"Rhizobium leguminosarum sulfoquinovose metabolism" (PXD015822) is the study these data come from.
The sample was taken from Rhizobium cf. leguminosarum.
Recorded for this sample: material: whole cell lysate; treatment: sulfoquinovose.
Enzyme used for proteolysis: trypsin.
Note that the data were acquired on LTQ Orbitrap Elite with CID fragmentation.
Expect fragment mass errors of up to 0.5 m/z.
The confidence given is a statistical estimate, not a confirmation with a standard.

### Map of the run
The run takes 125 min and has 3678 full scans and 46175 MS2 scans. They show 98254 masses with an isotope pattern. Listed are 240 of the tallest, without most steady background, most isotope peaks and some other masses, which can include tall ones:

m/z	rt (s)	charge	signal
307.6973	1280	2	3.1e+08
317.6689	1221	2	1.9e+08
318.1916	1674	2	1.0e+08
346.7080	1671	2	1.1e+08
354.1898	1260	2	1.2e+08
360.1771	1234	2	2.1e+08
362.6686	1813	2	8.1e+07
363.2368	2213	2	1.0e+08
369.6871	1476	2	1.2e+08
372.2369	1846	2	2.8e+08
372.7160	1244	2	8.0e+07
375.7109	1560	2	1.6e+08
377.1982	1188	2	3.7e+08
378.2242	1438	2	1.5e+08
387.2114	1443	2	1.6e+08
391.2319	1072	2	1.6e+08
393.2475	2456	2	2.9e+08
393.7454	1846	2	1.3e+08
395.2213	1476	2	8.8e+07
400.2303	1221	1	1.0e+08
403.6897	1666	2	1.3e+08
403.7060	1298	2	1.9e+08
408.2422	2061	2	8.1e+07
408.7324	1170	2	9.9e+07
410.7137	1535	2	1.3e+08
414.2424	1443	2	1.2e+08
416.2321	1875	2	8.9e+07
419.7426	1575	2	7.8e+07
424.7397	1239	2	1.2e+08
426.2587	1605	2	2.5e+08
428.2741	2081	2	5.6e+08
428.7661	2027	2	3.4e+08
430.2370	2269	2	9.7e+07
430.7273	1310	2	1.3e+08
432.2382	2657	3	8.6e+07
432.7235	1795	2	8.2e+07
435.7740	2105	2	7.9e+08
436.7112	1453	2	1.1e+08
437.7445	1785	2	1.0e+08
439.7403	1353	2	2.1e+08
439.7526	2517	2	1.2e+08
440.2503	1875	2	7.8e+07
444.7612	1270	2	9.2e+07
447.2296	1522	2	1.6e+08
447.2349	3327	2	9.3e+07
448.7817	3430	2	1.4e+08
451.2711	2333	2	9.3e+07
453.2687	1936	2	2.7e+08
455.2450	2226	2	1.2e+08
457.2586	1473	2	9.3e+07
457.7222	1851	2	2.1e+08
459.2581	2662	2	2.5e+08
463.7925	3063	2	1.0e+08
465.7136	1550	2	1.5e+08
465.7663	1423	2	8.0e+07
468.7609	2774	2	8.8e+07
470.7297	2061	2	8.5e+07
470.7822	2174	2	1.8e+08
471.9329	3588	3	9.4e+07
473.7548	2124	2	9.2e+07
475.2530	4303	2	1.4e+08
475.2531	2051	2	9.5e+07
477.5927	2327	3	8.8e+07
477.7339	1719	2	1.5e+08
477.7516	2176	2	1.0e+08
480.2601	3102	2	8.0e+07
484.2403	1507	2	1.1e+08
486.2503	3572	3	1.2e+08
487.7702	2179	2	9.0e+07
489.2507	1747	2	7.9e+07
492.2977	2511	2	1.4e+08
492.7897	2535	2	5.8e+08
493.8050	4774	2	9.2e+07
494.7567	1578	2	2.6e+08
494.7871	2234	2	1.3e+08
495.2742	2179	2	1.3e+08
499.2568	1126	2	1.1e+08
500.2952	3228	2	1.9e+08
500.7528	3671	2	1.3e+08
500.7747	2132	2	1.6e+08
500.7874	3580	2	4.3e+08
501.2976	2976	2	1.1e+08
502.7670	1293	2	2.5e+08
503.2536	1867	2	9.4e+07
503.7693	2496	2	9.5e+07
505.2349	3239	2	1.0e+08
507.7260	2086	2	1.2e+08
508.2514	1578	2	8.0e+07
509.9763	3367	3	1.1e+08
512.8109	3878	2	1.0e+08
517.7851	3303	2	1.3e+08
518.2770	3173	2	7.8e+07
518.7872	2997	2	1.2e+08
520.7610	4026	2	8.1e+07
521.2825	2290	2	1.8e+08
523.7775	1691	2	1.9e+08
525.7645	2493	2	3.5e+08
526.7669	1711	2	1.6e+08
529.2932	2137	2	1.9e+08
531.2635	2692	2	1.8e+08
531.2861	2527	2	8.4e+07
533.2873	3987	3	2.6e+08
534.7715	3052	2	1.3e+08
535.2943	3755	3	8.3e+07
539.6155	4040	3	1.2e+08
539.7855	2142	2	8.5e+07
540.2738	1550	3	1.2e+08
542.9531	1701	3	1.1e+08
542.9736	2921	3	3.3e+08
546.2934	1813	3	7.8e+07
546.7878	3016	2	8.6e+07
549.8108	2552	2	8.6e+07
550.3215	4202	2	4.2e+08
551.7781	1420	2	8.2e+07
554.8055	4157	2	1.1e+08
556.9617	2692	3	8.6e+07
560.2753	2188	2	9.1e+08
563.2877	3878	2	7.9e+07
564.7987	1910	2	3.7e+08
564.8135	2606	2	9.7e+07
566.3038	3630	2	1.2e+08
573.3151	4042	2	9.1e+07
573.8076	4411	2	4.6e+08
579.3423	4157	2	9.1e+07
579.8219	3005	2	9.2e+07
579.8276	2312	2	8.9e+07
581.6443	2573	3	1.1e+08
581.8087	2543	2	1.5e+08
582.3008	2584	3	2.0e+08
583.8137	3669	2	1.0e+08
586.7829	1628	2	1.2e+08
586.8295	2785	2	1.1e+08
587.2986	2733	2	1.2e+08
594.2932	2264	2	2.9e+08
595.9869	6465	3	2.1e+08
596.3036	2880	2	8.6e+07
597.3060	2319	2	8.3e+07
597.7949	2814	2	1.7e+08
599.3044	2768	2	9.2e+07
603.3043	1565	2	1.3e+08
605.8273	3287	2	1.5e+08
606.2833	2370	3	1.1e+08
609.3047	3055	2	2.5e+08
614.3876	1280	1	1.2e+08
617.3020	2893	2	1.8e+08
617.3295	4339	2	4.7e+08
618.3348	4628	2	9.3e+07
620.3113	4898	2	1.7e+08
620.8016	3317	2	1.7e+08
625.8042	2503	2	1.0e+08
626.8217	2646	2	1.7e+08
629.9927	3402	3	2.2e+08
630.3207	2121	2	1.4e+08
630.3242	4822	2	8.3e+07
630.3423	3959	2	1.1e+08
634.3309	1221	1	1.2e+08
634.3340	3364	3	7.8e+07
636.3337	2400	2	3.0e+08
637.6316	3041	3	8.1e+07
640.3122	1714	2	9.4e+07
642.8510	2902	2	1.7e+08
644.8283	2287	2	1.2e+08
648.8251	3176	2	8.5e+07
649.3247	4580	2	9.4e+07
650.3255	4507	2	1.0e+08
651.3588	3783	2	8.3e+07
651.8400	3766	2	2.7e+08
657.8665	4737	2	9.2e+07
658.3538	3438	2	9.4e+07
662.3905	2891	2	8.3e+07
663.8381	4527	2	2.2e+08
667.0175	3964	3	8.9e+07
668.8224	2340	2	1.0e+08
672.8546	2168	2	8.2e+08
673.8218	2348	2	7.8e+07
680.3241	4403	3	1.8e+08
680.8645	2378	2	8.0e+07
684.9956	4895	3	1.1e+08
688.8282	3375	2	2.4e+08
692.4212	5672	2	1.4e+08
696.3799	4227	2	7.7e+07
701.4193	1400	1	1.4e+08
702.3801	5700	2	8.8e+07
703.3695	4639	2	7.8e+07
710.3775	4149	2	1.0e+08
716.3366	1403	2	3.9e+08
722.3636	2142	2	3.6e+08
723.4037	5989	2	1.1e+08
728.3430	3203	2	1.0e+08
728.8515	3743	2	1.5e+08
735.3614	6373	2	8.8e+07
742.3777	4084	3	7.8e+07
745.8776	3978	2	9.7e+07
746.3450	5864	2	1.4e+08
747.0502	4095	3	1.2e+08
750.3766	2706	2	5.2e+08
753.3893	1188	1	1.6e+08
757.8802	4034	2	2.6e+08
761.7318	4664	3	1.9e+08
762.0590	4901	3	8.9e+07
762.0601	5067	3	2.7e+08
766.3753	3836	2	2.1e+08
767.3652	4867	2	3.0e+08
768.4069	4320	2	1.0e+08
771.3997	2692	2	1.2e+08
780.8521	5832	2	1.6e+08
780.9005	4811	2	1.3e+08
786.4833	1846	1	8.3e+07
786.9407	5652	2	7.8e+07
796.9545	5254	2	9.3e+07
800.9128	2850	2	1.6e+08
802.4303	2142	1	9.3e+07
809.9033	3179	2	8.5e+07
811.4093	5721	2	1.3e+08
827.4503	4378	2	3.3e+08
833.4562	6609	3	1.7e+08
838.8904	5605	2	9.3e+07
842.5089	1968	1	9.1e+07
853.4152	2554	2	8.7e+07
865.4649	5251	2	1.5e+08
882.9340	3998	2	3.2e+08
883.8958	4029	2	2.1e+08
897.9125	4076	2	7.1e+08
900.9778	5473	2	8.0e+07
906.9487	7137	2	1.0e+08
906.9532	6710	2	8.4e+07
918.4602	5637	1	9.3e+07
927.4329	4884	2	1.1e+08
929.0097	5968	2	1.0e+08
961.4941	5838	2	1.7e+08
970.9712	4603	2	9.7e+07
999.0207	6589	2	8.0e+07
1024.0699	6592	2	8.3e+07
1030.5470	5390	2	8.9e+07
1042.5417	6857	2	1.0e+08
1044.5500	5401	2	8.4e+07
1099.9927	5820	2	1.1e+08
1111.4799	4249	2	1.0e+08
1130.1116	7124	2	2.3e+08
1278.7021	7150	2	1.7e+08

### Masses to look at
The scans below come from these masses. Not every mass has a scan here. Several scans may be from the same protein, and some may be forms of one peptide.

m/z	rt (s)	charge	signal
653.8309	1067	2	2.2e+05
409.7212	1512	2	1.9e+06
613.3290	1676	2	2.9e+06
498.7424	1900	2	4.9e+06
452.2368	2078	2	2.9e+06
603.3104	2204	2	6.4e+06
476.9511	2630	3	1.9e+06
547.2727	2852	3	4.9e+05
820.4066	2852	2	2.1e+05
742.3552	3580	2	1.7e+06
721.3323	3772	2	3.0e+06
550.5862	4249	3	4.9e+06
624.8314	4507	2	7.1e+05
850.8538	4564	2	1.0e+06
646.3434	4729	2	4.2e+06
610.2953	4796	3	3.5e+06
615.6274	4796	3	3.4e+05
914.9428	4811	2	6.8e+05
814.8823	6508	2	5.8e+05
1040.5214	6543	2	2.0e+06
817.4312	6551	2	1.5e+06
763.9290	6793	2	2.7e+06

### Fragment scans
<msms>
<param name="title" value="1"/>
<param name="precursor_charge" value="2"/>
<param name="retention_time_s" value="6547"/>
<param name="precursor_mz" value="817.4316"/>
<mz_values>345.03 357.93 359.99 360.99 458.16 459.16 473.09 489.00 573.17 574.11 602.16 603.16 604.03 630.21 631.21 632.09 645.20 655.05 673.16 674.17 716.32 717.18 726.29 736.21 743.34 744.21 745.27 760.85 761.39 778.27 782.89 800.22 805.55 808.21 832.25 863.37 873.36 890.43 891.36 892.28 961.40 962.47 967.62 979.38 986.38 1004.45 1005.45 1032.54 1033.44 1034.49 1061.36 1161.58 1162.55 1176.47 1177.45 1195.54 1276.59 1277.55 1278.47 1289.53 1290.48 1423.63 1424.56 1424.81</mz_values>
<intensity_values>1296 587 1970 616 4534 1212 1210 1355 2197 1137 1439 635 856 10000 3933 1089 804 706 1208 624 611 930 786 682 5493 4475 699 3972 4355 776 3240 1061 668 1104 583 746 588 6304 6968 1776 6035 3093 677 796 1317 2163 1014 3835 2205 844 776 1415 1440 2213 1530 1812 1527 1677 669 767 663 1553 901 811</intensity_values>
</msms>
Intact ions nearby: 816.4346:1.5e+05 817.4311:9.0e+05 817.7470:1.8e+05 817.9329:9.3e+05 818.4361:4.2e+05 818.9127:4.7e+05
Peak labels: 345.03 (y(3)), 458.16 (y(4)), 459.16 (y(4) isotope), 473.09 (b(4)), 573.17 (y(5)), 602.16 (b(5)), 603.16 (b(5) isotope), 630.21 (y(6)), 631.21 (y(6) isotope), 645.20 (a(6)), 673.16 (b(6)), 674.17 (b(6) isotope), 716.32 (a(7)), 743.34 (y(7)), 761.39 (y(14)++), 808.21 (precursor-H2O++), 863.37 (a(8)), 890.43 (y(8)), 891.36 (b(8)), 892.28 (b(8) isotope), 961.40 (y(9)), 962.47 (y(9) isotope), 986.38 (b(9)-H2O), 1004.45 (b(9)), 1005.45 (b(9) isotope), 1032.54 (y(10)), 1033.44 (y(10) isotope), 1061.36 (b(10)), 1161.58 (y(11)), 1176.47 (b(11)), 1177.45 (b(11) isotope), 1276.59 (y(12)), 1289.53 (b(12)), 1290.48 (b(12) isotope), 1423.63 (y(13)), 1424.56 (y(13) isotope)
Proposed sequence: LPFDEAAFLGDIGLR
Certainty: 99%
Source protein: Dipeptidase (HLI17_10785, A0A7Y2R3P6, Rhizobium laguerreae)

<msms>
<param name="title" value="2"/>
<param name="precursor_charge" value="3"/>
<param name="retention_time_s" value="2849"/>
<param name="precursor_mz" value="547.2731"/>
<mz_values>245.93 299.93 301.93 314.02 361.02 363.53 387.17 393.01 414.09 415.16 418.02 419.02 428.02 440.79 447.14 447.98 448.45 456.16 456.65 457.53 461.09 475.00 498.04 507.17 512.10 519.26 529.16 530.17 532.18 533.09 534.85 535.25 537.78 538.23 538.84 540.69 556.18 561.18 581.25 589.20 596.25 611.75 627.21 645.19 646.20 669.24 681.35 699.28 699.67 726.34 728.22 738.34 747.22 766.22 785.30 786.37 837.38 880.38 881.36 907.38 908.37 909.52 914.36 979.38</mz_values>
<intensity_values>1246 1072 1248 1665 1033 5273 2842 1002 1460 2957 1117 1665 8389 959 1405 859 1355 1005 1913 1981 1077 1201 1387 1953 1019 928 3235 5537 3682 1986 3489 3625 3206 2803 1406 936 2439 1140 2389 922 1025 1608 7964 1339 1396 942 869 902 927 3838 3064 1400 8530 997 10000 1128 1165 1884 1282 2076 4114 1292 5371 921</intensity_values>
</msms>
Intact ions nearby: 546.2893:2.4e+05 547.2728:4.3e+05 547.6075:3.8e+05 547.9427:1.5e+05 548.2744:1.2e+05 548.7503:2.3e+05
Peak labels: 363.53 (b(8)++), 418.02 (y(4)), 428.02 (b(9)++), 456.65 (b(10)++), 507.17 (y(9)++), 530.17 (b(11)++), 538.23 (b(6)-H2O), 556.18 (b(6)), 581.25 (y(5)), 611.75 (b(12)++ or y(12)-H2O++), 627.21 (b(7)), 669.24 (b(13)++), 726.34 (b(8)), 728.22 (y(6)), 747.22 (b(15)++), 785.30 (y(7)), 786.37 (y(7) isotope), 837.38 (b(9)-H2O), 914.36 (y(8))
Proposed sequence: RADGGVAVEGFYDGVK
Certainty: 99%
Source protein: Dipeptidase (HLI17_10785, A0A7Y2R3P6, Rhizobium laguerreae)

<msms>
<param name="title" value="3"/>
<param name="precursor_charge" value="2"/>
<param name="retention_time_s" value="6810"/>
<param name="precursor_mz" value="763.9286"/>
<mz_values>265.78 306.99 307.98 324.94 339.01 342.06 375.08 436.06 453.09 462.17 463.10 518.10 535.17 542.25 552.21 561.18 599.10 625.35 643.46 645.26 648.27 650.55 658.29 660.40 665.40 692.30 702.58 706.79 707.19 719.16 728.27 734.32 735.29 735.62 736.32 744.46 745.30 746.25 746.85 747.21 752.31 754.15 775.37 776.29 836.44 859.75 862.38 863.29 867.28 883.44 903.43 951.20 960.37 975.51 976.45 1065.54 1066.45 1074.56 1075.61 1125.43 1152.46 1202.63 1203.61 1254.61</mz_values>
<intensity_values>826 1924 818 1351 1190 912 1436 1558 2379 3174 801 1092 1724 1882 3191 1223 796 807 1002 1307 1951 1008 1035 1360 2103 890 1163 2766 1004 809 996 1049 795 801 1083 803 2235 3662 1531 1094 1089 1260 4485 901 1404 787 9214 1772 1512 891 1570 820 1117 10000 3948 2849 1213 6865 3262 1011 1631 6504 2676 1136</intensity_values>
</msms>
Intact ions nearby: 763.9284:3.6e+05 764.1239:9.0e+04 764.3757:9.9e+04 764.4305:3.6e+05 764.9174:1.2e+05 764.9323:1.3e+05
Peak labels: 375.08 (y(3)), 453.09 (b(4)), 462.17 (y(4)), 463.10 (y(4) isotope), 535.17 (b(5)-NH3), 552.21 (b(5)), 561.18 (y(5)), 648.27 (b(6)-NH3), 658.29 (y(12)++), 660.40 (y(6)), 665.40 (b(6)), 734.32 (b(7)-H2O), 752.31 (b(7)), 775.37 (y(7)), 776.29 (y(7) isotope), 862.38 (y(8)), 863.29 (y(8) isotope), 867.28 (b(8)), 975.51 (y(9)), 976.45 (y(9) isotope), 1065.54 (b(10)), 1066.45 (b(10) isotope), 1074.56 (y(10)), 1075.61 (y(10) isotope), 1152.46 (b(11)), 1202.63 (y(11)), 1203.61 (y(11) isotope)
Proposed sequence: NPLQVLSDVVSSLR
Certainty: 99%
Source protein: Dipeptidase (HLI17_10785, A0A7Y2R3P6, Rhizobium laguerreae)

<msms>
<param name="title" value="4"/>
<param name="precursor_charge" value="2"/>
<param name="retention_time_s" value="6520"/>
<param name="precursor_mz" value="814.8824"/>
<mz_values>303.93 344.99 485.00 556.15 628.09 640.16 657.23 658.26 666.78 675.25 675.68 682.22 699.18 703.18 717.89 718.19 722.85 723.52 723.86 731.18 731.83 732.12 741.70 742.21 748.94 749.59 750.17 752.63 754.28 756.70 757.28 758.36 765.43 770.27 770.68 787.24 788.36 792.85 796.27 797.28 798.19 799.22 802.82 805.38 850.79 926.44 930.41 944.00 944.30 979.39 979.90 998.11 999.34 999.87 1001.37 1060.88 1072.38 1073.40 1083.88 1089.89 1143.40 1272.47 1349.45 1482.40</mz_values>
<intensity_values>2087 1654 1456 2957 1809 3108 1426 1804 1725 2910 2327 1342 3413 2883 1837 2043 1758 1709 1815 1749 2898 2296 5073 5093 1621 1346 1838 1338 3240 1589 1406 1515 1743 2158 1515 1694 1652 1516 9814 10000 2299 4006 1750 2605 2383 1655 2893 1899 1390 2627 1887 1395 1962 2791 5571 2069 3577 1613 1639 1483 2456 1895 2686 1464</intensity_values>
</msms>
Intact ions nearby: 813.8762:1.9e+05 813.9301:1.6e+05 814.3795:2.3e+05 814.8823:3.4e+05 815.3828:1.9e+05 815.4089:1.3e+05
Peak labels: 556.15 (y(4)), 628.09 (b(7)), 699.18 (b(8)), 703.18 (y(5)), 796.27 (b(9)-NH3), 799.22 (y(6)-NH3), 926.44 (b(10)), 930.41 (y(7)), 1001.37 (y(8)), 1072.38 (y(9)), 1143.40 (y(10)), 1272.47 (y(11)), 1482.40 (b(14))
Proposed sequence: GDLAEAAANLFDYMK
Certainty: 99%
Source protein: Threonylcarbamoyl-AMP synthase (A4U53_37810, A0A179BZK3, Rhizobium leguminosarum)

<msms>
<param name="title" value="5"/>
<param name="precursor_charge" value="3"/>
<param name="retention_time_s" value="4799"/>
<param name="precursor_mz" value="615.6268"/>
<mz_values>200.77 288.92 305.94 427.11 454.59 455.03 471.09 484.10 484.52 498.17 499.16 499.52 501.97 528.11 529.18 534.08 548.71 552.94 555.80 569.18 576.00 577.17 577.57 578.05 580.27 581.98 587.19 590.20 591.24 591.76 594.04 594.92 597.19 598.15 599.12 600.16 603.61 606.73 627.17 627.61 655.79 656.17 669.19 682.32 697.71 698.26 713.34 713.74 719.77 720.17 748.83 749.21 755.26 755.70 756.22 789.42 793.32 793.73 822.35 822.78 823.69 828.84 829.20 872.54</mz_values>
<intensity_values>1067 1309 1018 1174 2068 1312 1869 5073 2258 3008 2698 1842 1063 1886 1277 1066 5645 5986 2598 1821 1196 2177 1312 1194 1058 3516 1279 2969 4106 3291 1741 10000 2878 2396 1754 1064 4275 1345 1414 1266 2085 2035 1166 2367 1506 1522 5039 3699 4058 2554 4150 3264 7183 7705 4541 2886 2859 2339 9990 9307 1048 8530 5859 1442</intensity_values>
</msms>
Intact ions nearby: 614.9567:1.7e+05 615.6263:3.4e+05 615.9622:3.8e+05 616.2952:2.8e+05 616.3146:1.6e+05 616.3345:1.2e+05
Peak labels: 427.11 (y(8)++), 484.10 (y(9)++), 498.17 (y(4)), 552.94 (y(15)+++), 569.18 (y(5)), 581.98 (y(16)+++ or b(11)++), 682.32 (y(6)), 719.77 (y(13)++), 793.32 (y(14)++), 828.84 (y(15)++), 872.54 (y(16)++)
Proposed sequence: TSAM(ox)DQDIDAVLAHVDK
Certainty: 90%
Source protein: a variant or close relative of Dipeptidase (HLI17_10785, A0A7Y2R3P6, Rhizobium laguerreae)

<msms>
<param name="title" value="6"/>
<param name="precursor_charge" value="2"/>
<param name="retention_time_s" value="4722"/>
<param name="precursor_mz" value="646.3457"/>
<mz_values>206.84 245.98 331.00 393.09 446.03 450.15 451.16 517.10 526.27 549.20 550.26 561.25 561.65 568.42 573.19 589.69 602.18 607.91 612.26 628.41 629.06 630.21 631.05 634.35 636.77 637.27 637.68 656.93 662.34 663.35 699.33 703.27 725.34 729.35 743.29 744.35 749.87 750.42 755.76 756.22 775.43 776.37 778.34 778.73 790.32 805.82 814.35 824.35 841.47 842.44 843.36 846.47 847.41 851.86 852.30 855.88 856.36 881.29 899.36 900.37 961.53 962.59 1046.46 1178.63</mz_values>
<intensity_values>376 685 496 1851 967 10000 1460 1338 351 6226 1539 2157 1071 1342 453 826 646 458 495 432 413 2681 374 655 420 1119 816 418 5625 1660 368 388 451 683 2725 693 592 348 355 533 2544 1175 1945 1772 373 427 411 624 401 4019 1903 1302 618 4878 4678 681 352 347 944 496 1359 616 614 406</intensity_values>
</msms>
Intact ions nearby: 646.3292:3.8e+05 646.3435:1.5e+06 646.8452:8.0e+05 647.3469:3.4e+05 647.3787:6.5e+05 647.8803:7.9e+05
Peak labels: 245.98 (y(2)), 331.00 (b(3)), 393.09 (y(3)), 446.03 (b(4)), 450.15 (y(4)), 451.16 (y(4) isotope), 517.10 (b(5)), 549.20 (y(5)), 550.26 (y(5) isotope), 561.25 (y(10)++), 589.69 (y(11)++), 602.18 (a(6)), 612.26 (b(6)-H2O), 630.21 (b(6)), 631.05 (b(6) isotope), 637.27 (precursor-H2O++), 662.34 (y(6)), 663.35 (y(6) isotope), 725.34 (b(7)-H2O), 743.29 (b(7)), 744.35 (b(7) isotope), 775.43 (y(7)), 776.37 (y(7) isotope), 814.35 (a(8)), 824.35 (b(8)-H2O), 842.44 (b(8)), 843.36 (b(8) isotope), 846.47 (y(8)), 847.41 (y(8) isotope), 881.29 (b(9)-H2O), 899.36 (b(9)), 900.37 (b(9) isotope), 961.53 (y(9)), 962.59 (y(9) isotope), 1046.46 (b(10)), 1178.63 (y(11))
Proposed sequence: LGC(cam)DALLVGFAR
Certainty: 99%
Source protein: Dipeptidase (HLI17_10785, A0A7Y2R3P6, Rhizobium laguerreae)

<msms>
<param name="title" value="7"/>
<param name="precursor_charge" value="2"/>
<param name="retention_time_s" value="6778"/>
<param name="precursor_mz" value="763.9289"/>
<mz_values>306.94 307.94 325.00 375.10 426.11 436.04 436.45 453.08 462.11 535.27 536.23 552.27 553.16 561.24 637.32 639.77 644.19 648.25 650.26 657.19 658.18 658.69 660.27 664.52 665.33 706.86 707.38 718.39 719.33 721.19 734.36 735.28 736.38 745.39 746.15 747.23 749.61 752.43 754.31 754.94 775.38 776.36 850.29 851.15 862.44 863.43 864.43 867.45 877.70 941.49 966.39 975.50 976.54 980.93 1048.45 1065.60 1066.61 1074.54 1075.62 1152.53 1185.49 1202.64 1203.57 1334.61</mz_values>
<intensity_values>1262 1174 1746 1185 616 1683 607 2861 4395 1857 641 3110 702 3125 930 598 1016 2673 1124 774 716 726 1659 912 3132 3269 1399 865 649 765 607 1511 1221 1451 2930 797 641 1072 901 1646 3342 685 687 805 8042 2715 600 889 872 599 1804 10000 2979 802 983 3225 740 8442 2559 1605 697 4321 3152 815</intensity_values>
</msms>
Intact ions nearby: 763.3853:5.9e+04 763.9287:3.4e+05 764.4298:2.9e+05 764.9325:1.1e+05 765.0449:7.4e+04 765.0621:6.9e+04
Same precursor as scan 3. Shared peaks include scan 3's y(4), y(5), y(6), y(7), y(8), y(9), y(10) and y(11).
Peak labels: 325.00 (b(3)), 375.10 (y(3)), 436.04 (b(4)-NH3), 453.08 (b(4)), 462.11 (y(4)), 535.27 (b(5)-NH3), 536.23 (b(5)-NH3 isotope), 552.27 (b(5)), 553.16 (b(5) isotope), 561.24 (y(5)), 637.32 (a(6)), 648.25 (b(6)-NH3), 660.27 (y(6)), 665.33 (b(6)), 706.86 (y(13)++), 734.36 (b(7)-H2O), 735.28 (b(7)-NH3), 752.43 (b(7)), 754.94 (precursor-H2O++), 775.38 (y(7)), 776.36 (y(7) isotope), 850.29 (b(8)-NH3), 862.44 (y(8)), 863.43 (y(8) isotope), 867.45 (b(8)), 966.39 (b(9)), 975.50 (y(9)), 976.54 (y(9) isotope), 1048.45 (b(10)-NH3), 1065.60 (b(10)), 1066.61 (b(10) isotope), 1074.54 (y(10)), 1075.62 (y(10) isotope), 1152.53 (b(11)), 1185.49 (y(11)-NH3), 1202.64 (y(11)), 1203.57 (y(11) isotope), 1334.61 (b(13)-H2O)
Proposed sequence: NPLQVLSDVVSSLR
Certainty: 99%
Source protein: Dipeptidase (HLI17_10785, A0A7Y2R3P6, Rhizobium laguerreae)

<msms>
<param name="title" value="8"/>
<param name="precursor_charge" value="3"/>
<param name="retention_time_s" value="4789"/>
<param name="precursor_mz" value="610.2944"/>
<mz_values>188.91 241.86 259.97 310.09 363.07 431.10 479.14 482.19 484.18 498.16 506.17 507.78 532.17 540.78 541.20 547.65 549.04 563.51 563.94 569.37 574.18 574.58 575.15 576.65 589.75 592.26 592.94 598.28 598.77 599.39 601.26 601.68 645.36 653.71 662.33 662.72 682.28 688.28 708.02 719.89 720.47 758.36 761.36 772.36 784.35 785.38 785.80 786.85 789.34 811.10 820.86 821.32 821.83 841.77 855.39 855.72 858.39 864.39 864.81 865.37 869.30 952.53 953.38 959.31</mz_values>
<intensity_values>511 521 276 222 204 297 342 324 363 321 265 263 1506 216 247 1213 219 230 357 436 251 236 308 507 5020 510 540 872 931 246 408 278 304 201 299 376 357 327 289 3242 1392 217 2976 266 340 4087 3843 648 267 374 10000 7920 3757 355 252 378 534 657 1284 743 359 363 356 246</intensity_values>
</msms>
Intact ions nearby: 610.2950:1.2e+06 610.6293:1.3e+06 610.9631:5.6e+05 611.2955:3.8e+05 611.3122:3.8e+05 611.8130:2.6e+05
Compared with scan 5, this peptide measures about 16.00 Da lighter. Recurring here: scan 5's y(4), y(5), y(6) and y(13)++. Moved by the same mass, divided by the ion's charge: scan 5's y(14)++ to 785.38, y(15)++ to 820.86, y(15)+++ to 547.65, y(16)++ to 864.81.
Peak labels: 498.16 (y(4)), 506.17 (b(5)), 532.17 (y(10)-H2O++ or y(10)-NH3++), 540.78 (y(10)++), 547.65 (y(15)+++), 569.37 (y(5)), 598.77 (y(11)++), 662.33 (y(12)++), 682.28 (y(6)), 719.89 (y(13)++), 785.38 (y(14)++), 820.86 (y(15)++), 864.81 (y(16)++)
Proposed sequence: TSAMDQDIDAVLAHVDK
Certainty: 99%
Source protein: a variant or close relative of Dipeptidase (HLI17_10785, A0A7Y2R3P6, Rhizobium laguerreae)

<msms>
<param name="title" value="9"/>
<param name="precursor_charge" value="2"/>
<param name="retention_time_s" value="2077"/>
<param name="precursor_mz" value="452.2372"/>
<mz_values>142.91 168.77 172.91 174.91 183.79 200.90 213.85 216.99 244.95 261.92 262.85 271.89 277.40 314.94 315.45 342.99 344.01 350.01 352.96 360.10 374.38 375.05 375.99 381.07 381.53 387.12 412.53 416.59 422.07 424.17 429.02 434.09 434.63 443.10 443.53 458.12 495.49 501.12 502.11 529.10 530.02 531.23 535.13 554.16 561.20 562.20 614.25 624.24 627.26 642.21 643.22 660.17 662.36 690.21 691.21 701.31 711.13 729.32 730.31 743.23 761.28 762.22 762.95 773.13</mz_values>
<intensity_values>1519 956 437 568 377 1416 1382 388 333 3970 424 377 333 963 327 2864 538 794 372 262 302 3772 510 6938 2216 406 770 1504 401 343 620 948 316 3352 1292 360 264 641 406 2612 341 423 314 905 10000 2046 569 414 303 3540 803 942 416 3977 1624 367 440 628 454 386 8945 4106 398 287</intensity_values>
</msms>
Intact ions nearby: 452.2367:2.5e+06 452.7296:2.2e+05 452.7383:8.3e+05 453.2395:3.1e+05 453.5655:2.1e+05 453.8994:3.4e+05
Peak labels: 142.91 (b(2)), 174.91 (y(1)), 213.85 (b(3)), 244.95 (y(2)-NH3), 261.92 (y(2)), 342.99 (b(4)), 375.05 (y(3)), 375.99 (y(3) isotope), 381.07 (y(6)++), 416.59 (y(7)++), 443.10 (precursor-H2O++), 501.12 (a(5)), 529.10 (b(5)), 530.02 (b(5) isotope), 561.20 (y(4)), 562.20 (y(4) isotope), 624.24 (b(6)-H2O), 642.21 (b(6)), 643.22 (b(6) isotope), 690.21 (y(5)), 691.21 (y(5) isotope), 711.13 (b(7)-H2O), 729.32 (b(7)), 743.23 (y(6)-H2O), 761.28 (y(6)), 762.22 (y(6) isotope)
Proposed sequence: AAAEWLSR
Certainty: 99%
Source protein: Dipeptidase (HLI17_10785, A0A7Y2R3P6, Rhizobium laguerreae)

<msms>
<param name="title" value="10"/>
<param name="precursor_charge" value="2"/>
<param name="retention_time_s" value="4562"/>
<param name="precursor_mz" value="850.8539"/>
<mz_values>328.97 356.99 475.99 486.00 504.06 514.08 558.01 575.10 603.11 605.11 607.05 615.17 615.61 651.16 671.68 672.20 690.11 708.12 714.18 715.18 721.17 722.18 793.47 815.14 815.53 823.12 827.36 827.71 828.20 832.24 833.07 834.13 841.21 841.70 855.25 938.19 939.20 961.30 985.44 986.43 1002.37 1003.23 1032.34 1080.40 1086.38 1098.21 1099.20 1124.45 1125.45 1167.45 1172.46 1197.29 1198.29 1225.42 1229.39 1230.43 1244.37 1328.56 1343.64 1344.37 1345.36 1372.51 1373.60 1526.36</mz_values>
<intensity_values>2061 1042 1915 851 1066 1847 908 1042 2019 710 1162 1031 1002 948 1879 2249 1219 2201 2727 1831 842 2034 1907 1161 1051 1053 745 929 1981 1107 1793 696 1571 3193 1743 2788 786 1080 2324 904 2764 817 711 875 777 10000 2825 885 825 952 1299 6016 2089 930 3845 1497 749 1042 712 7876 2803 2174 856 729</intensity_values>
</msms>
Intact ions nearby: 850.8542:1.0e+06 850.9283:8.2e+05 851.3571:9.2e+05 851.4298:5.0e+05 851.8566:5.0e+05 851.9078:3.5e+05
Peak labels: 328.97 (a(4)), 356.99 (b(4)), 475.99 (y(3)), 486.00 (b(5)-H2O), 504.06 (b(5)), 575.10 (a(6)), 603.11 (b(6)), 607.05 (y(4)), 722.18 (y(5)), 815.14 (y(13)++), 823.12 (y(6)), 841.70 (precursor-H2O++), 938.19 (y(7)), 939.20 (y(7) isotope), 961.30 (b(9)-H2O), 1098.21 (y(8)), 1099.20 (y(8) isotope), 1197.29 (y(9)), 1198.29 (y(9) isotope), 1225.42 (b(11)), 1344.37 (y(10)), 1345.36 (y(10) isotope), 1526.36 (b(13))
Proposed sequence: ADAVFVC(cam)DTDMWDR
Certainty: 99%
Source protein: Dipeptidase (HLI17_10785, A0A7Y2R3P6, Rhizobium laguerreae)

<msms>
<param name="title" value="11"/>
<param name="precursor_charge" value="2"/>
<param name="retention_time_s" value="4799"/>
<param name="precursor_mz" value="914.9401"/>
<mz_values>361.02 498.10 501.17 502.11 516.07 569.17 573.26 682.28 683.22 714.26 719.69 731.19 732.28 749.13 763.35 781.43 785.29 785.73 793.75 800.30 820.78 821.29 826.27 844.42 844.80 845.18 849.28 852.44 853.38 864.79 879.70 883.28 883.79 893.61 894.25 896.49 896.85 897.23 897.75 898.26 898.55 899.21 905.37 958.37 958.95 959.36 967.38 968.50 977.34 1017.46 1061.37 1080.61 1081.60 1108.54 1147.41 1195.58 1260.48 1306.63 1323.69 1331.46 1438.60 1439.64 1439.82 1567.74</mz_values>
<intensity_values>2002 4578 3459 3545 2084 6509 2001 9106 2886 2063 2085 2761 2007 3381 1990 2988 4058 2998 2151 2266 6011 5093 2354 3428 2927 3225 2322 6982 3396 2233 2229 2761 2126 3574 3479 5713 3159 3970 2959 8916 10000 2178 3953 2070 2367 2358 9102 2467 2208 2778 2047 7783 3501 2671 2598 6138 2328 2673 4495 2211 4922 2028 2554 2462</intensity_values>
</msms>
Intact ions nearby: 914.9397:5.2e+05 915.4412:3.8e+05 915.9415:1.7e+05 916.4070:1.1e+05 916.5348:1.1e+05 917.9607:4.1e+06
Same neutral mass as scan 8, in a different charge state and at about the same time. Recurring here: that scan's y(4), y(5), y(6), y(13)++, y(14)++, y(15)++ and y(16)++.
Peak labels: 361.02 (y(3)), 498.10 (y(4)), 569.17 (y(5)), 682.28 (y(6)), 683.22 (y(6) isotope), 719.69 (y(13)++), 731.19 (b(7)-H2O), 749.13 (b(7)), 763.35 (y(7)-H2O), 781.43 (y(7)), 785.29 (y(14)++), 820.78 (y(15)++), 852.44 (y(8)), 853.38 (y(8) isotope), 864.79 (y(16)++), 959.36 (b(9)-H2O), 967.38 (y(9)), 968.50 (y(9) isotope), 977.34 (b(9)), 1080.61 (y(10)), 1081.60 (y(10) isotope), 1147.41 (b(11)), 1195.58 (y(11)), 1260.48 (b(12)), 1306.63 (y(12)-NH3), 1323.69 (y(12)), 1331.46 (b(13)), 1438.60 (y(13)), 1439.64 (y(13) isotope), 1567.74 (b(15))
Proposed sequence: TSAMDQDIDAVLAHVDK
Certainty: 99%
Source protein: a variant or close relative of Dipeptidase (HLI17_10785, A0A7Y2R3P6, Rhizobium laguerreae)

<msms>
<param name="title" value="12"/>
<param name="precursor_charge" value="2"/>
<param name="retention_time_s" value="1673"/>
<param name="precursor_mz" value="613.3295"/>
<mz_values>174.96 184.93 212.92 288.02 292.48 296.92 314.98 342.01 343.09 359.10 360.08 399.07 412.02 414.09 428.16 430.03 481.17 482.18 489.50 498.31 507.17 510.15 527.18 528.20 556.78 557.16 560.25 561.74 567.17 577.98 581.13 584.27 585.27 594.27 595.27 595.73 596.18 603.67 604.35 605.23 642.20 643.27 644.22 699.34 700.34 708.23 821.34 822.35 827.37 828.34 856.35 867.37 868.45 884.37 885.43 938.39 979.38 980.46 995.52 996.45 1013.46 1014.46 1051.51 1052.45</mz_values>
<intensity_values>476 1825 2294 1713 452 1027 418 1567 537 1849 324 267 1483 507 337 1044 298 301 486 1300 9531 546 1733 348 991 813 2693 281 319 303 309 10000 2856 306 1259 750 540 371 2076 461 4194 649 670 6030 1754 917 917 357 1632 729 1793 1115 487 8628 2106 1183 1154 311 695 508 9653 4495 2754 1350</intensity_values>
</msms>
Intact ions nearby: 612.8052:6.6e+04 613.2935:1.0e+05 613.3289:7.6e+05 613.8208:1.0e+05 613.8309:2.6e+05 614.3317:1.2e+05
Peak labels: 174.96 (y(1)), 288.02 (y(2)), 342.01 (b(3)), 359.10 (y(3)), 360.08 (y(3) isotope), 399.07 (b(4)), 414.09 (y(7)++), 498.31 (y(9)-H2O++), 507.17 (y(9)++), 510.15 (b(5)-NH3), 527.18 (b(5)), 528.20 (b(5) isotope), 556.78 (y(10)++), 567.17 (y(5)-NH3), 584.27 (y(5)), 585.27 (y(5) isotope), 604.35 (precursor-H2O++), 642.20 (b(6)), 643.27 (b(6) isotope), 699.34 (y(6)), 700.34 (y(6) isotope), 827.37 (y(7)), 828.34 (y(7) isotope), 867.37 (b(8)), 868.45 (b(8) isotope), 884.37 (y(8)), 885.43 (y(8) isotope), 938.39 (b(9)), 995.52 (y(9)-H2O), 1013.46 (y(9)), 1014.46 (y(9) isotope), 1051.51 (b(10)), 1052.45 (b(10) isotope)
Proposed sequence: LVEGQDPQAIR
Certainty: 99%
Source protein: Dipeptidase (HLI17_10785, A0A7Y2R3P6, Rhizobium laguerreae)

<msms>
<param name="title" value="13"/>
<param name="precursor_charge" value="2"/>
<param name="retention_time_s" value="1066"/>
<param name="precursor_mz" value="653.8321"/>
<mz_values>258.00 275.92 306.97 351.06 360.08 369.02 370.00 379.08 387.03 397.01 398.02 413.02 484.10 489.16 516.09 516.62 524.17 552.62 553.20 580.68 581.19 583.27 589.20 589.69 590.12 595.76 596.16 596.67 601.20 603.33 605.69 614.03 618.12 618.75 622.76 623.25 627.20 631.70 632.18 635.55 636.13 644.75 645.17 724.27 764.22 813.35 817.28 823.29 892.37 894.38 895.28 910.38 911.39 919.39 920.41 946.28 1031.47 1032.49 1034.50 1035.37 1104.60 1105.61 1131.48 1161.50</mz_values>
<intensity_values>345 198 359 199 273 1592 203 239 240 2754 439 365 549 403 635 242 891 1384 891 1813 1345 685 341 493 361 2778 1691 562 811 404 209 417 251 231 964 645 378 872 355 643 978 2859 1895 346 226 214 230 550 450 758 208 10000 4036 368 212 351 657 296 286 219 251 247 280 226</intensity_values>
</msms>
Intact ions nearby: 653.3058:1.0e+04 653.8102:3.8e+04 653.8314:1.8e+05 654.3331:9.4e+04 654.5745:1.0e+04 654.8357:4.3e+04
Peak labels: 258.00 (y(2)-H2O), 369.02 (a(4)), 379.08 (b(4)-H2O), 397.01 (b(4)), 398.02 (b(4) isotope), 413.02 (y(3)), 484.10 (y(4)), 524.17 (y(9)++), 552.62 (y(10)++), 580.68 (b(11)++), 583.27 (y(5)), 603.33 (y(11)++), 644.75 (precursor-H2O++), 724.27 (b(7)), 813.35 (y(7)), 823.29 (b(8)), 892.37 (y(8)-H2O), 894.38 (b(9)), 895.28 (b(9) isotope), 910.38 (y(8)), 911.39 (y(8) isotope), 1031.47 (b(10)), 1032.49 (b(10) isotope), 1104.60 (y(10))
Proposed sequence: TTGHPMVVAHEK
Certainty: 99%
Source protein: Dipeptidase (HLI17_10785, A0A7Y2R3P6, Rhizobium laguerreae)

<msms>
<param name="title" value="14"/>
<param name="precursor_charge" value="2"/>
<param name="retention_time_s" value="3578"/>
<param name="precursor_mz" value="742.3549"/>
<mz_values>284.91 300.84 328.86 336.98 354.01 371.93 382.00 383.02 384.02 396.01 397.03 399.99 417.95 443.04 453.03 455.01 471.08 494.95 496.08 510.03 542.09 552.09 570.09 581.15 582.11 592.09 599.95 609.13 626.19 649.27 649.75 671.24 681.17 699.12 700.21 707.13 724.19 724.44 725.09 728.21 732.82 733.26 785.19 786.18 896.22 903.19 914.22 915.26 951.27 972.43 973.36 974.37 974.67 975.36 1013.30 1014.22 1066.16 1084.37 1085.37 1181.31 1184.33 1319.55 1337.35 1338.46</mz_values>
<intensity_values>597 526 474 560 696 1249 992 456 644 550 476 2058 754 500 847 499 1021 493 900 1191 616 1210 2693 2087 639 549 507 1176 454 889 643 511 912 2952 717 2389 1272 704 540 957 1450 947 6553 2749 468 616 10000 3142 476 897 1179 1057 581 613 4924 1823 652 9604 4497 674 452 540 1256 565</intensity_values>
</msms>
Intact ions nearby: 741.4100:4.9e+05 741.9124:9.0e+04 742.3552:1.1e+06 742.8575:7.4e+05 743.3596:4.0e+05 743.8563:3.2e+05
Relative to scan 2, the neutral mass is about 156.10 Da lighter. Recurring here: scan 2's y(4), y(5), y(6), y(7) and y(8). Shifted by that mass: that scan's b(6) to 399.99 (b(5) here), b(7) to 471.08 (b(6) here), b(8) to 570.09 (b(7) here).
Peak labels: 300.84 (b(4)), 371.93 (a(5)), 382.00 (b(5)-H2O), 384.02 (y(7)-H2O++), 399.99 (b(5)), 417.95 (y(4)), 443.04 (a(6)), 453.03 (b(6)-H2O), 471.08 (b(6)), 542.09 (a(7)), 552.09 (b(7)-H2O), 570.09 (b(7)), 581.15 (y(5)), 582.11 (y(5) isotope), 592.09 (y(11)++), 649.27 (y(13)++), 671.24 (a(8)), 681.17 (b(8)-H2O), 699.12 (b(8)), 700.21 (b(8) isotope), 707.13 (y(14)++), 728.21 (y(6)), 733.26 (precursor-H2O++), 785.19 (y(7)), 786.18 (y(7) isotope), 896.22 (y(8)-H2O), 903.19 (b(10)), 914.22 (y(8)), 915.26 (y(8) isotope), 1013.30 (y(9)), 1014.22 (y(9) isotope), 1084.37 (y(10)), 1085.37 (y(10) isotope), 1181.31 (b(12)), 1319.55 (b(14)-H2O), 1337.35 (b(14)), 1338.46 (b(14) isotope)
Proposed sequence: ADGGVAVEGFYDGVK
Certainty: 99%
Source protein: Dipeptidase (HLI17_10785, A0A7Y2R3P6, Rhizobium laguerreae)

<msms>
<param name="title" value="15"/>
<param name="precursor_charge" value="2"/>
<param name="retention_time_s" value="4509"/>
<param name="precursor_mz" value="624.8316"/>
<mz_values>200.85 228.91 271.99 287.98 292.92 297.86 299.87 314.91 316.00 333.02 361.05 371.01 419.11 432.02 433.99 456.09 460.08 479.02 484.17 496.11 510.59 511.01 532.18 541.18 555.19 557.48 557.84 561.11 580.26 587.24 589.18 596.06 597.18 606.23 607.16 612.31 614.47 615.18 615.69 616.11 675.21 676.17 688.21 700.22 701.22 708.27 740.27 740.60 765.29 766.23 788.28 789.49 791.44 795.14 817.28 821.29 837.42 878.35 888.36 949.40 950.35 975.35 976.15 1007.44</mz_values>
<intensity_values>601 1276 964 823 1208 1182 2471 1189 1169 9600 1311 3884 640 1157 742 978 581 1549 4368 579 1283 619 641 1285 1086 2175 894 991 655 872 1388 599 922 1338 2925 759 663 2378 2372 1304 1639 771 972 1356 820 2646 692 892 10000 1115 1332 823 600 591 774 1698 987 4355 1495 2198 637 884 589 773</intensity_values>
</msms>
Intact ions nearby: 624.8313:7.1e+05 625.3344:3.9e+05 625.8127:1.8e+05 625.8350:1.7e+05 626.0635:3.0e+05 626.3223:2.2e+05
Peak labels: 228.91 (b(2)), 271.99 (a(3)), 361.05 (y(3)), 371.01 (b(4)), 432.02 (y(4)), 456.09 (a(5)), 484.17 (b(5)), 541.18 (b(6)), 561.11 (y(5)), 615.69 (precursor-H2O++), 688.21 (b(7)), 708.27 (y(6)), 765.29 (y(7)), 766.23 (y(7) isotope), 817.28 (b(8)), 878.35 (y(8)), 888.36 (b(9)), 949.40 (y(9)), 950.35 (y(9) isotope), 975.35 (b(10)), 976.15 (b(10) isotope)
Proposed sequence: DLAAIGFEASVR
Certainty: 99%
Source protein: Dipeptidase (HLI17_10785, A0A7Y2R3P6, Rhizobium laguerreae)

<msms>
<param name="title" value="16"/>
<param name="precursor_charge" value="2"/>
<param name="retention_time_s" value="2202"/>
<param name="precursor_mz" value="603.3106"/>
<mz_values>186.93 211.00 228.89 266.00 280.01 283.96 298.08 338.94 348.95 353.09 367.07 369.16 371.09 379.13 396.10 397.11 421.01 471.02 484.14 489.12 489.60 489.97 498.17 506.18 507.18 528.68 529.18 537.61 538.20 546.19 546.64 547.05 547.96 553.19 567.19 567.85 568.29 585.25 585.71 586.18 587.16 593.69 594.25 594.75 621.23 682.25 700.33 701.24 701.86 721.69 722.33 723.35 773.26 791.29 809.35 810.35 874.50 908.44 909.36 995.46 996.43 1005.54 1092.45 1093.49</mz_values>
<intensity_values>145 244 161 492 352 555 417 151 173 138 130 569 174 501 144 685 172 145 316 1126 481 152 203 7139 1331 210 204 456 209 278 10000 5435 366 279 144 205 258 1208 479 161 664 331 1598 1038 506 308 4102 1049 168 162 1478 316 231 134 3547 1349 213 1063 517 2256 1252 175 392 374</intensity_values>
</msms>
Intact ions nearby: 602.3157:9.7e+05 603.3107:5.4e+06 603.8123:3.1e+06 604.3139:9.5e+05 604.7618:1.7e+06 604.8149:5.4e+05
Peak labels: 211.00 (b(2)), 298.08 (b(3)), 369.16 (a(4)), 379.13 (b(4)-H2O), 484.14 (b(5)), 489.12 (y(4)-NH3 or y(9)-H2O++), 498.17 (y(9)++), 506.18 (y(4)), 507.18 (y(4) isotope), 546.64 (y(10)++), 568.29 (b(6)-NH3), 585.25 (b(6)), 594.25 (precursor-H2O++), 621.23 (y(5)), 682.25 (b(7)-H2O), 700.33 (b(7)), 701.24 (b(7) isotope), 722.33 (y(6)), 723.35 (y(6) isotope), 809.35 (y(7)), 810.35 (y(7) isotope), 908.44 (y(8)), 909.36 (y(8) isotope), 995.46 (y(9)), 996.43 (y(9) isotope), 1092.45 (y(10))
Proposed sequence: IPSVSTDPAYR
Certainty: 99%
Source protein: a variant or close relative of Dipeptidase (HLI17_10785, A0A7Y2R3P6, Rhizobium laguerreae)

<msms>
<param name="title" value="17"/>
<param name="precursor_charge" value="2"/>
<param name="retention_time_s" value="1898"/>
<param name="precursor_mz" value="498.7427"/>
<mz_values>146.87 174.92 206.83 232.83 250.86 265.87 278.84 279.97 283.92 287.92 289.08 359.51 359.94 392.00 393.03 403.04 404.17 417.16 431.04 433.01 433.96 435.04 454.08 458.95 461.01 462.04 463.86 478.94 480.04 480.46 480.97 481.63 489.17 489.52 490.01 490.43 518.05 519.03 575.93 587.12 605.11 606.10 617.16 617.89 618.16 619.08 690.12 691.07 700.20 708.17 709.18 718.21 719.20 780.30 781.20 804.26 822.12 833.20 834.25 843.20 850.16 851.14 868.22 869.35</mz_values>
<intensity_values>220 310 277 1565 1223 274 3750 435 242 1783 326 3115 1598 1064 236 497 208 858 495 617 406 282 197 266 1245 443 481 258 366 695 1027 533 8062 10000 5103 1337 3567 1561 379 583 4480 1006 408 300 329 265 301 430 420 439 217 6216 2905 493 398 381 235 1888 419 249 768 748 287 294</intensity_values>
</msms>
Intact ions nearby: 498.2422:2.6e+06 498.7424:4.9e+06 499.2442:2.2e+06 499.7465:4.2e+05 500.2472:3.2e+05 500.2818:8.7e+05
Peak labels: 146.87 (y(1)), 250.86 (a(2)), 278.84 (b(2)), 283.92 (y(2)), 359.51 (y(6)++), 392.00 (b(3)), 393.03 (b(3) isotope), 417.16 (y(7)++), 431.04 (y(3)), 461.01 (b(4)-H2O), 462.04 (b(4)-H2O isotope), 478.94 (b(4)), 489.52 (precursor-H2O++), 518.05 (y(4)), 519.03 (y(4) isotope), 587.12 (y(5)-H2O), 605.11 (y(5)), 606.10 (y(5) isotope), 700.20 (y(6)-H2O), 718.21 (y(6)), 719.20 (y(6) isotope), 833.20 (y(7)), 834.25 (y(7) isotope), 850.16 (b(7))
Proposed sequence: YDLSSFHK
Certainty: 95%
Source protein: Dipeptidase (HLI17_10785, A0A7Y2R3P6, Rhizobium laguerreae)

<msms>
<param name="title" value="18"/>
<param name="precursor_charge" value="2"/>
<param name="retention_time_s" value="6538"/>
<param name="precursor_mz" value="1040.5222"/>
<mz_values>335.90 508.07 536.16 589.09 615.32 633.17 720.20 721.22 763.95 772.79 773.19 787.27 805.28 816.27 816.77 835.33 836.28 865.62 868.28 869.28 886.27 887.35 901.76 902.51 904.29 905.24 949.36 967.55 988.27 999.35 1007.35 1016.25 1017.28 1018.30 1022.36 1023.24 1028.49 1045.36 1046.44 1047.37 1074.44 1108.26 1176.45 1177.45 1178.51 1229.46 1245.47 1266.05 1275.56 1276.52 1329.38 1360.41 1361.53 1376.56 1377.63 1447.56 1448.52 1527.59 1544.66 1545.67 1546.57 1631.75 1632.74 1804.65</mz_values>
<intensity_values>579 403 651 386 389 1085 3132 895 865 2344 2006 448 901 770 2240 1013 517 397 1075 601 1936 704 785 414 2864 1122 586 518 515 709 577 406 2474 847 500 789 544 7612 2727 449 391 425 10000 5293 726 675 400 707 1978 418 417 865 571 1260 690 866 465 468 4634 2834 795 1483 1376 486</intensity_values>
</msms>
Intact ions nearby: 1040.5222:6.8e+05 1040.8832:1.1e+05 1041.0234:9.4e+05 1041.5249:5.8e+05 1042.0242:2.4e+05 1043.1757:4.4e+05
Peak labels: 335.90 (b(3)), 508.07 (a(5)), 633.17 (b(6) or y(5)), 720.20 (y(6)), 721.22 (y(6) isotope), 763.95 (y(14)-H2O++), 772.79 (y(14)++), 787.27 (b(8)-H2O), 805.28 (b(8)), 816.77 (y(15)++), 835.33 (y(7)), 836.28 (y(7) isotope), 886.27 (b(9)-H2O), 887.35 (b(9)-H2O isotope), 904.29 (b(9)), 905.24 (b(9) isotope), 1007.35 (a(10)), 1017.28 (b(10)-H2O), 1018.30 (b(10)-H2O isotope), 1028.49 (y(9)-NH3), 1045.36 (y(9)), 1046.44 (y(9) isotope), 1176.45 (y(10)), 1177.45 (y(10) isotope), 1245.47 (b(12)), 1275.56 (y(11)), 1276.52 (y(11) isotope), 1360.41 (b(13)), 1361.53 (b(13) isotope), 1376.56 (y(12)), 1377.63 (y(12) isotope), 1447.56 (b(14) or y(13)), 1544.66 (y(14)), 1545.67 (y(14) isotope), 1631.75 (y(15)), 1632.74 (y(15) isotope), 1804.65 (b(17))
Proposed sequence: DYGLSPATVMPIDSPFLTR
Certainty: 99%
Source protein: Dipeptidase (HLI17_10785, A0A7Y2R3P6, Rhizobium laguerreae)

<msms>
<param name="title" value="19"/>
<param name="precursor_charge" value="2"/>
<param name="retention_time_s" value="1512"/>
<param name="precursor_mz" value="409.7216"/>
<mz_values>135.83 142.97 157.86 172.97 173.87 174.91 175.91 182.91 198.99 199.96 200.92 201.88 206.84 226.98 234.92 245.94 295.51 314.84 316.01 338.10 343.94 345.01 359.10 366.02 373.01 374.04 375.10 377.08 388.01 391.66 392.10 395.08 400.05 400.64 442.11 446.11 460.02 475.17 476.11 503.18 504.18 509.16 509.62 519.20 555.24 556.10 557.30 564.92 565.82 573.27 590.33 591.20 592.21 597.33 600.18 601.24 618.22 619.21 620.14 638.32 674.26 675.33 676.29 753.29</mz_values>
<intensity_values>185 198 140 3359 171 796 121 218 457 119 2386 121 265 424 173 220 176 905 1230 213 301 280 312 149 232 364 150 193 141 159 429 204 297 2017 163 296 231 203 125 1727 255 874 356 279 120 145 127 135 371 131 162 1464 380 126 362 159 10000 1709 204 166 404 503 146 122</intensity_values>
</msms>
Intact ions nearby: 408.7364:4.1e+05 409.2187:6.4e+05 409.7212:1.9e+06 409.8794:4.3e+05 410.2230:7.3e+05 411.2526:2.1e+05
Peak labels: 172.97 (a(2)), 174.91 (y(1)), 182.91 (b(2)-H2O), 200.92 (b(2)), 245.94 (y(2)), 316.01 (b(3)), 359.10 (y(3)), 373.01 (b(4)), 400.64 (precursor-H2O++), 446.11 (y(4)), 460.02 (b(5)), 503.18 (y(5)), 504.18 (y(5) isotope), 600.18 (y(6)-H2O), 601.24 (y(6)-H2O isotope), 618.22 (y(6)), 619.21 (y(6) isotope)
Proposed sequence: SLDGSLAR
Certainty: 99%
Source protein: Dipeptidase (HLI17_10785, A0A7Y2R3P6, Rhizobium laguerreae)

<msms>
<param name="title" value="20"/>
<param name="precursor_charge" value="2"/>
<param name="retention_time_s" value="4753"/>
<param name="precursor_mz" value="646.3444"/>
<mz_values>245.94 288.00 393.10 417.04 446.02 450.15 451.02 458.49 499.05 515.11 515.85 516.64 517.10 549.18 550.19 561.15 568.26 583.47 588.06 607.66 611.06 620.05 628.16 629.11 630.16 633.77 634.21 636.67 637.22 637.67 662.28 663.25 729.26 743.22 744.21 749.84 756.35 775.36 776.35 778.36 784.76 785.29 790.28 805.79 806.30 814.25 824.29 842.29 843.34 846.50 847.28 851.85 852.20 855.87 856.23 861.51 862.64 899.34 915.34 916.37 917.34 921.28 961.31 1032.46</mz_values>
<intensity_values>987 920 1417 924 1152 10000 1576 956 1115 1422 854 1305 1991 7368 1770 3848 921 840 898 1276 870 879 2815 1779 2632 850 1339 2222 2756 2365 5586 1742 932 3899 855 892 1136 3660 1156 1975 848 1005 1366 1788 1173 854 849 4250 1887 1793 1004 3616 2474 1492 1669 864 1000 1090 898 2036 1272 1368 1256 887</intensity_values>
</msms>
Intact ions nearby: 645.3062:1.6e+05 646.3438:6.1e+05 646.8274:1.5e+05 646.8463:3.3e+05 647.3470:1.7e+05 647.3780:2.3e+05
Same precursor as scan 6. The peaks in common include that scan's y(3), y(4), y(5), y(6), y(7), y(8), y(9) and y(10)++.
Peak labels: 245.94 (y(2)), 393.10 (y(3)), 446.02 (b(4)), 450.15 (y(4)), 451.02 (y(4) isotope), 499.05 (b(5)-H2O), 517.10 (b(5)), 549.18 (y(5)), 550.19 (y(5) isotope), 561.15 (y(10)++), 630.16 (b(6)), 637.22 (precursor-H2O++), 662.28 (y(6)), 663.25 (y(6) isotope), 743.22 (b(7)), 744.21 (b(7) isotope), 775.36 (y(7)), 776.35 (y(7) isotope), 824.29 (b(8)-H2O), 842.29 (b(8)), 843.34 (b(8) isotope), 846.50 (y(8)), 899.34 (b(9)), 961.31 (y(9))
Proposed sequence: LGC(cam)DALLVGFAR
Certainty: 99%
Source protein: Dipeptidase (HLI17_10785, A0A7Y2R3P6, Rhizobium laguerreae)

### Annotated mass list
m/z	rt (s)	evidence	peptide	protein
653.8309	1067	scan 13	TTGHPMVVAHEK	Dipeptidase (A0A7Y2R3P6)
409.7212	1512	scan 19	SLDGSLAR	Dipeptidase (A0A7Y2R3P6)
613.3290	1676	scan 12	LVEGQDPQAIR	Dipeptidase (A0A7Y2R3P6)
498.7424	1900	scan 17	YDLSSFHK	Dipeptidase (A0A7Y2R3P6)
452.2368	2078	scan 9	AAAEWLSR	Dipeptidase (A0A7Y2R3P6)
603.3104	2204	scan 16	IPSVSTDPAYR	a variant or close relative of Dipeptidase (A0A7Y2R3P6)
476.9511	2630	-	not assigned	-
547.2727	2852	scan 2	RADGGVAVEGFYDGVK	Dipeptidase (A0A7Y2R3P6)
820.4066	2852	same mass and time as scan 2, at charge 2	RADGGVAVEGFYDGVK	Dipeptidase (A0A7Y2R3P6)
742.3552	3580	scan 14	ADGGVAVEGFYDGVK	Dipeptidase (A0A7Y2R3P6)
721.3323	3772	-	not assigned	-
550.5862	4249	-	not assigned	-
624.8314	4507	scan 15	DLAAIGFEASVR	Dipeptidase (A0A7Y2R3P6)
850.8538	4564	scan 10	ADAVFVC(cam)DTDMWDR	Dipeptidase (A0A7Y2R3P6)
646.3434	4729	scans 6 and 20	LGC(cam)DALLVGFAR	Dipeptidase (A0A7Y2R3P6)
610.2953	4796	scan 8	TSAMDQDIDAVLAHVDK	a variant or close relative of Dipeptidase (A0A7Y2R3P6)
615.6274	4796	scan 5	TSAM(ox)DQDIDAVLAHVDK	a variant or close relative of Dipeptidase (A0A7Y2R3P6)
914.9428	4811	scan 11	TSAMDQDIDAVLAHVDK	a variant or close relative of Dipeptidase (A0A7Y2R3P6)
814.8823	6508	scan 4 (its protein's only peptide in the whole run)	GDLAEAAANLFDYMK	Threonylcarbamoyl-AMP synthase (A0A179BZK3) (rests on one peptide)
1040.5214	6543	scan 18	DYGLSPATVMPIDSPFLTR	Dipeptidase (A0A7Y2R3P6)
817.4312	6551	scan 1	LPFDEAAFLGDIGLR	Dipeptidase (A0A7Y2R3P6)
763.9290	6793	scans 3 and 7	NPLQVLSDVVSSLR	Dipeptidase (A0A7Y2R3P6)

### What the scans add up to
- Scans 1, 2, 3, 5, 6, 7, 8, 9, 10, 11, 12, 13, 14, 15, 16, 17, 18, 19 and 20: 15 peptides of Dipeptidase (HLI17_10785, A0A7Y2R3P6, Rhizobium laguerreae) or of its close relatives.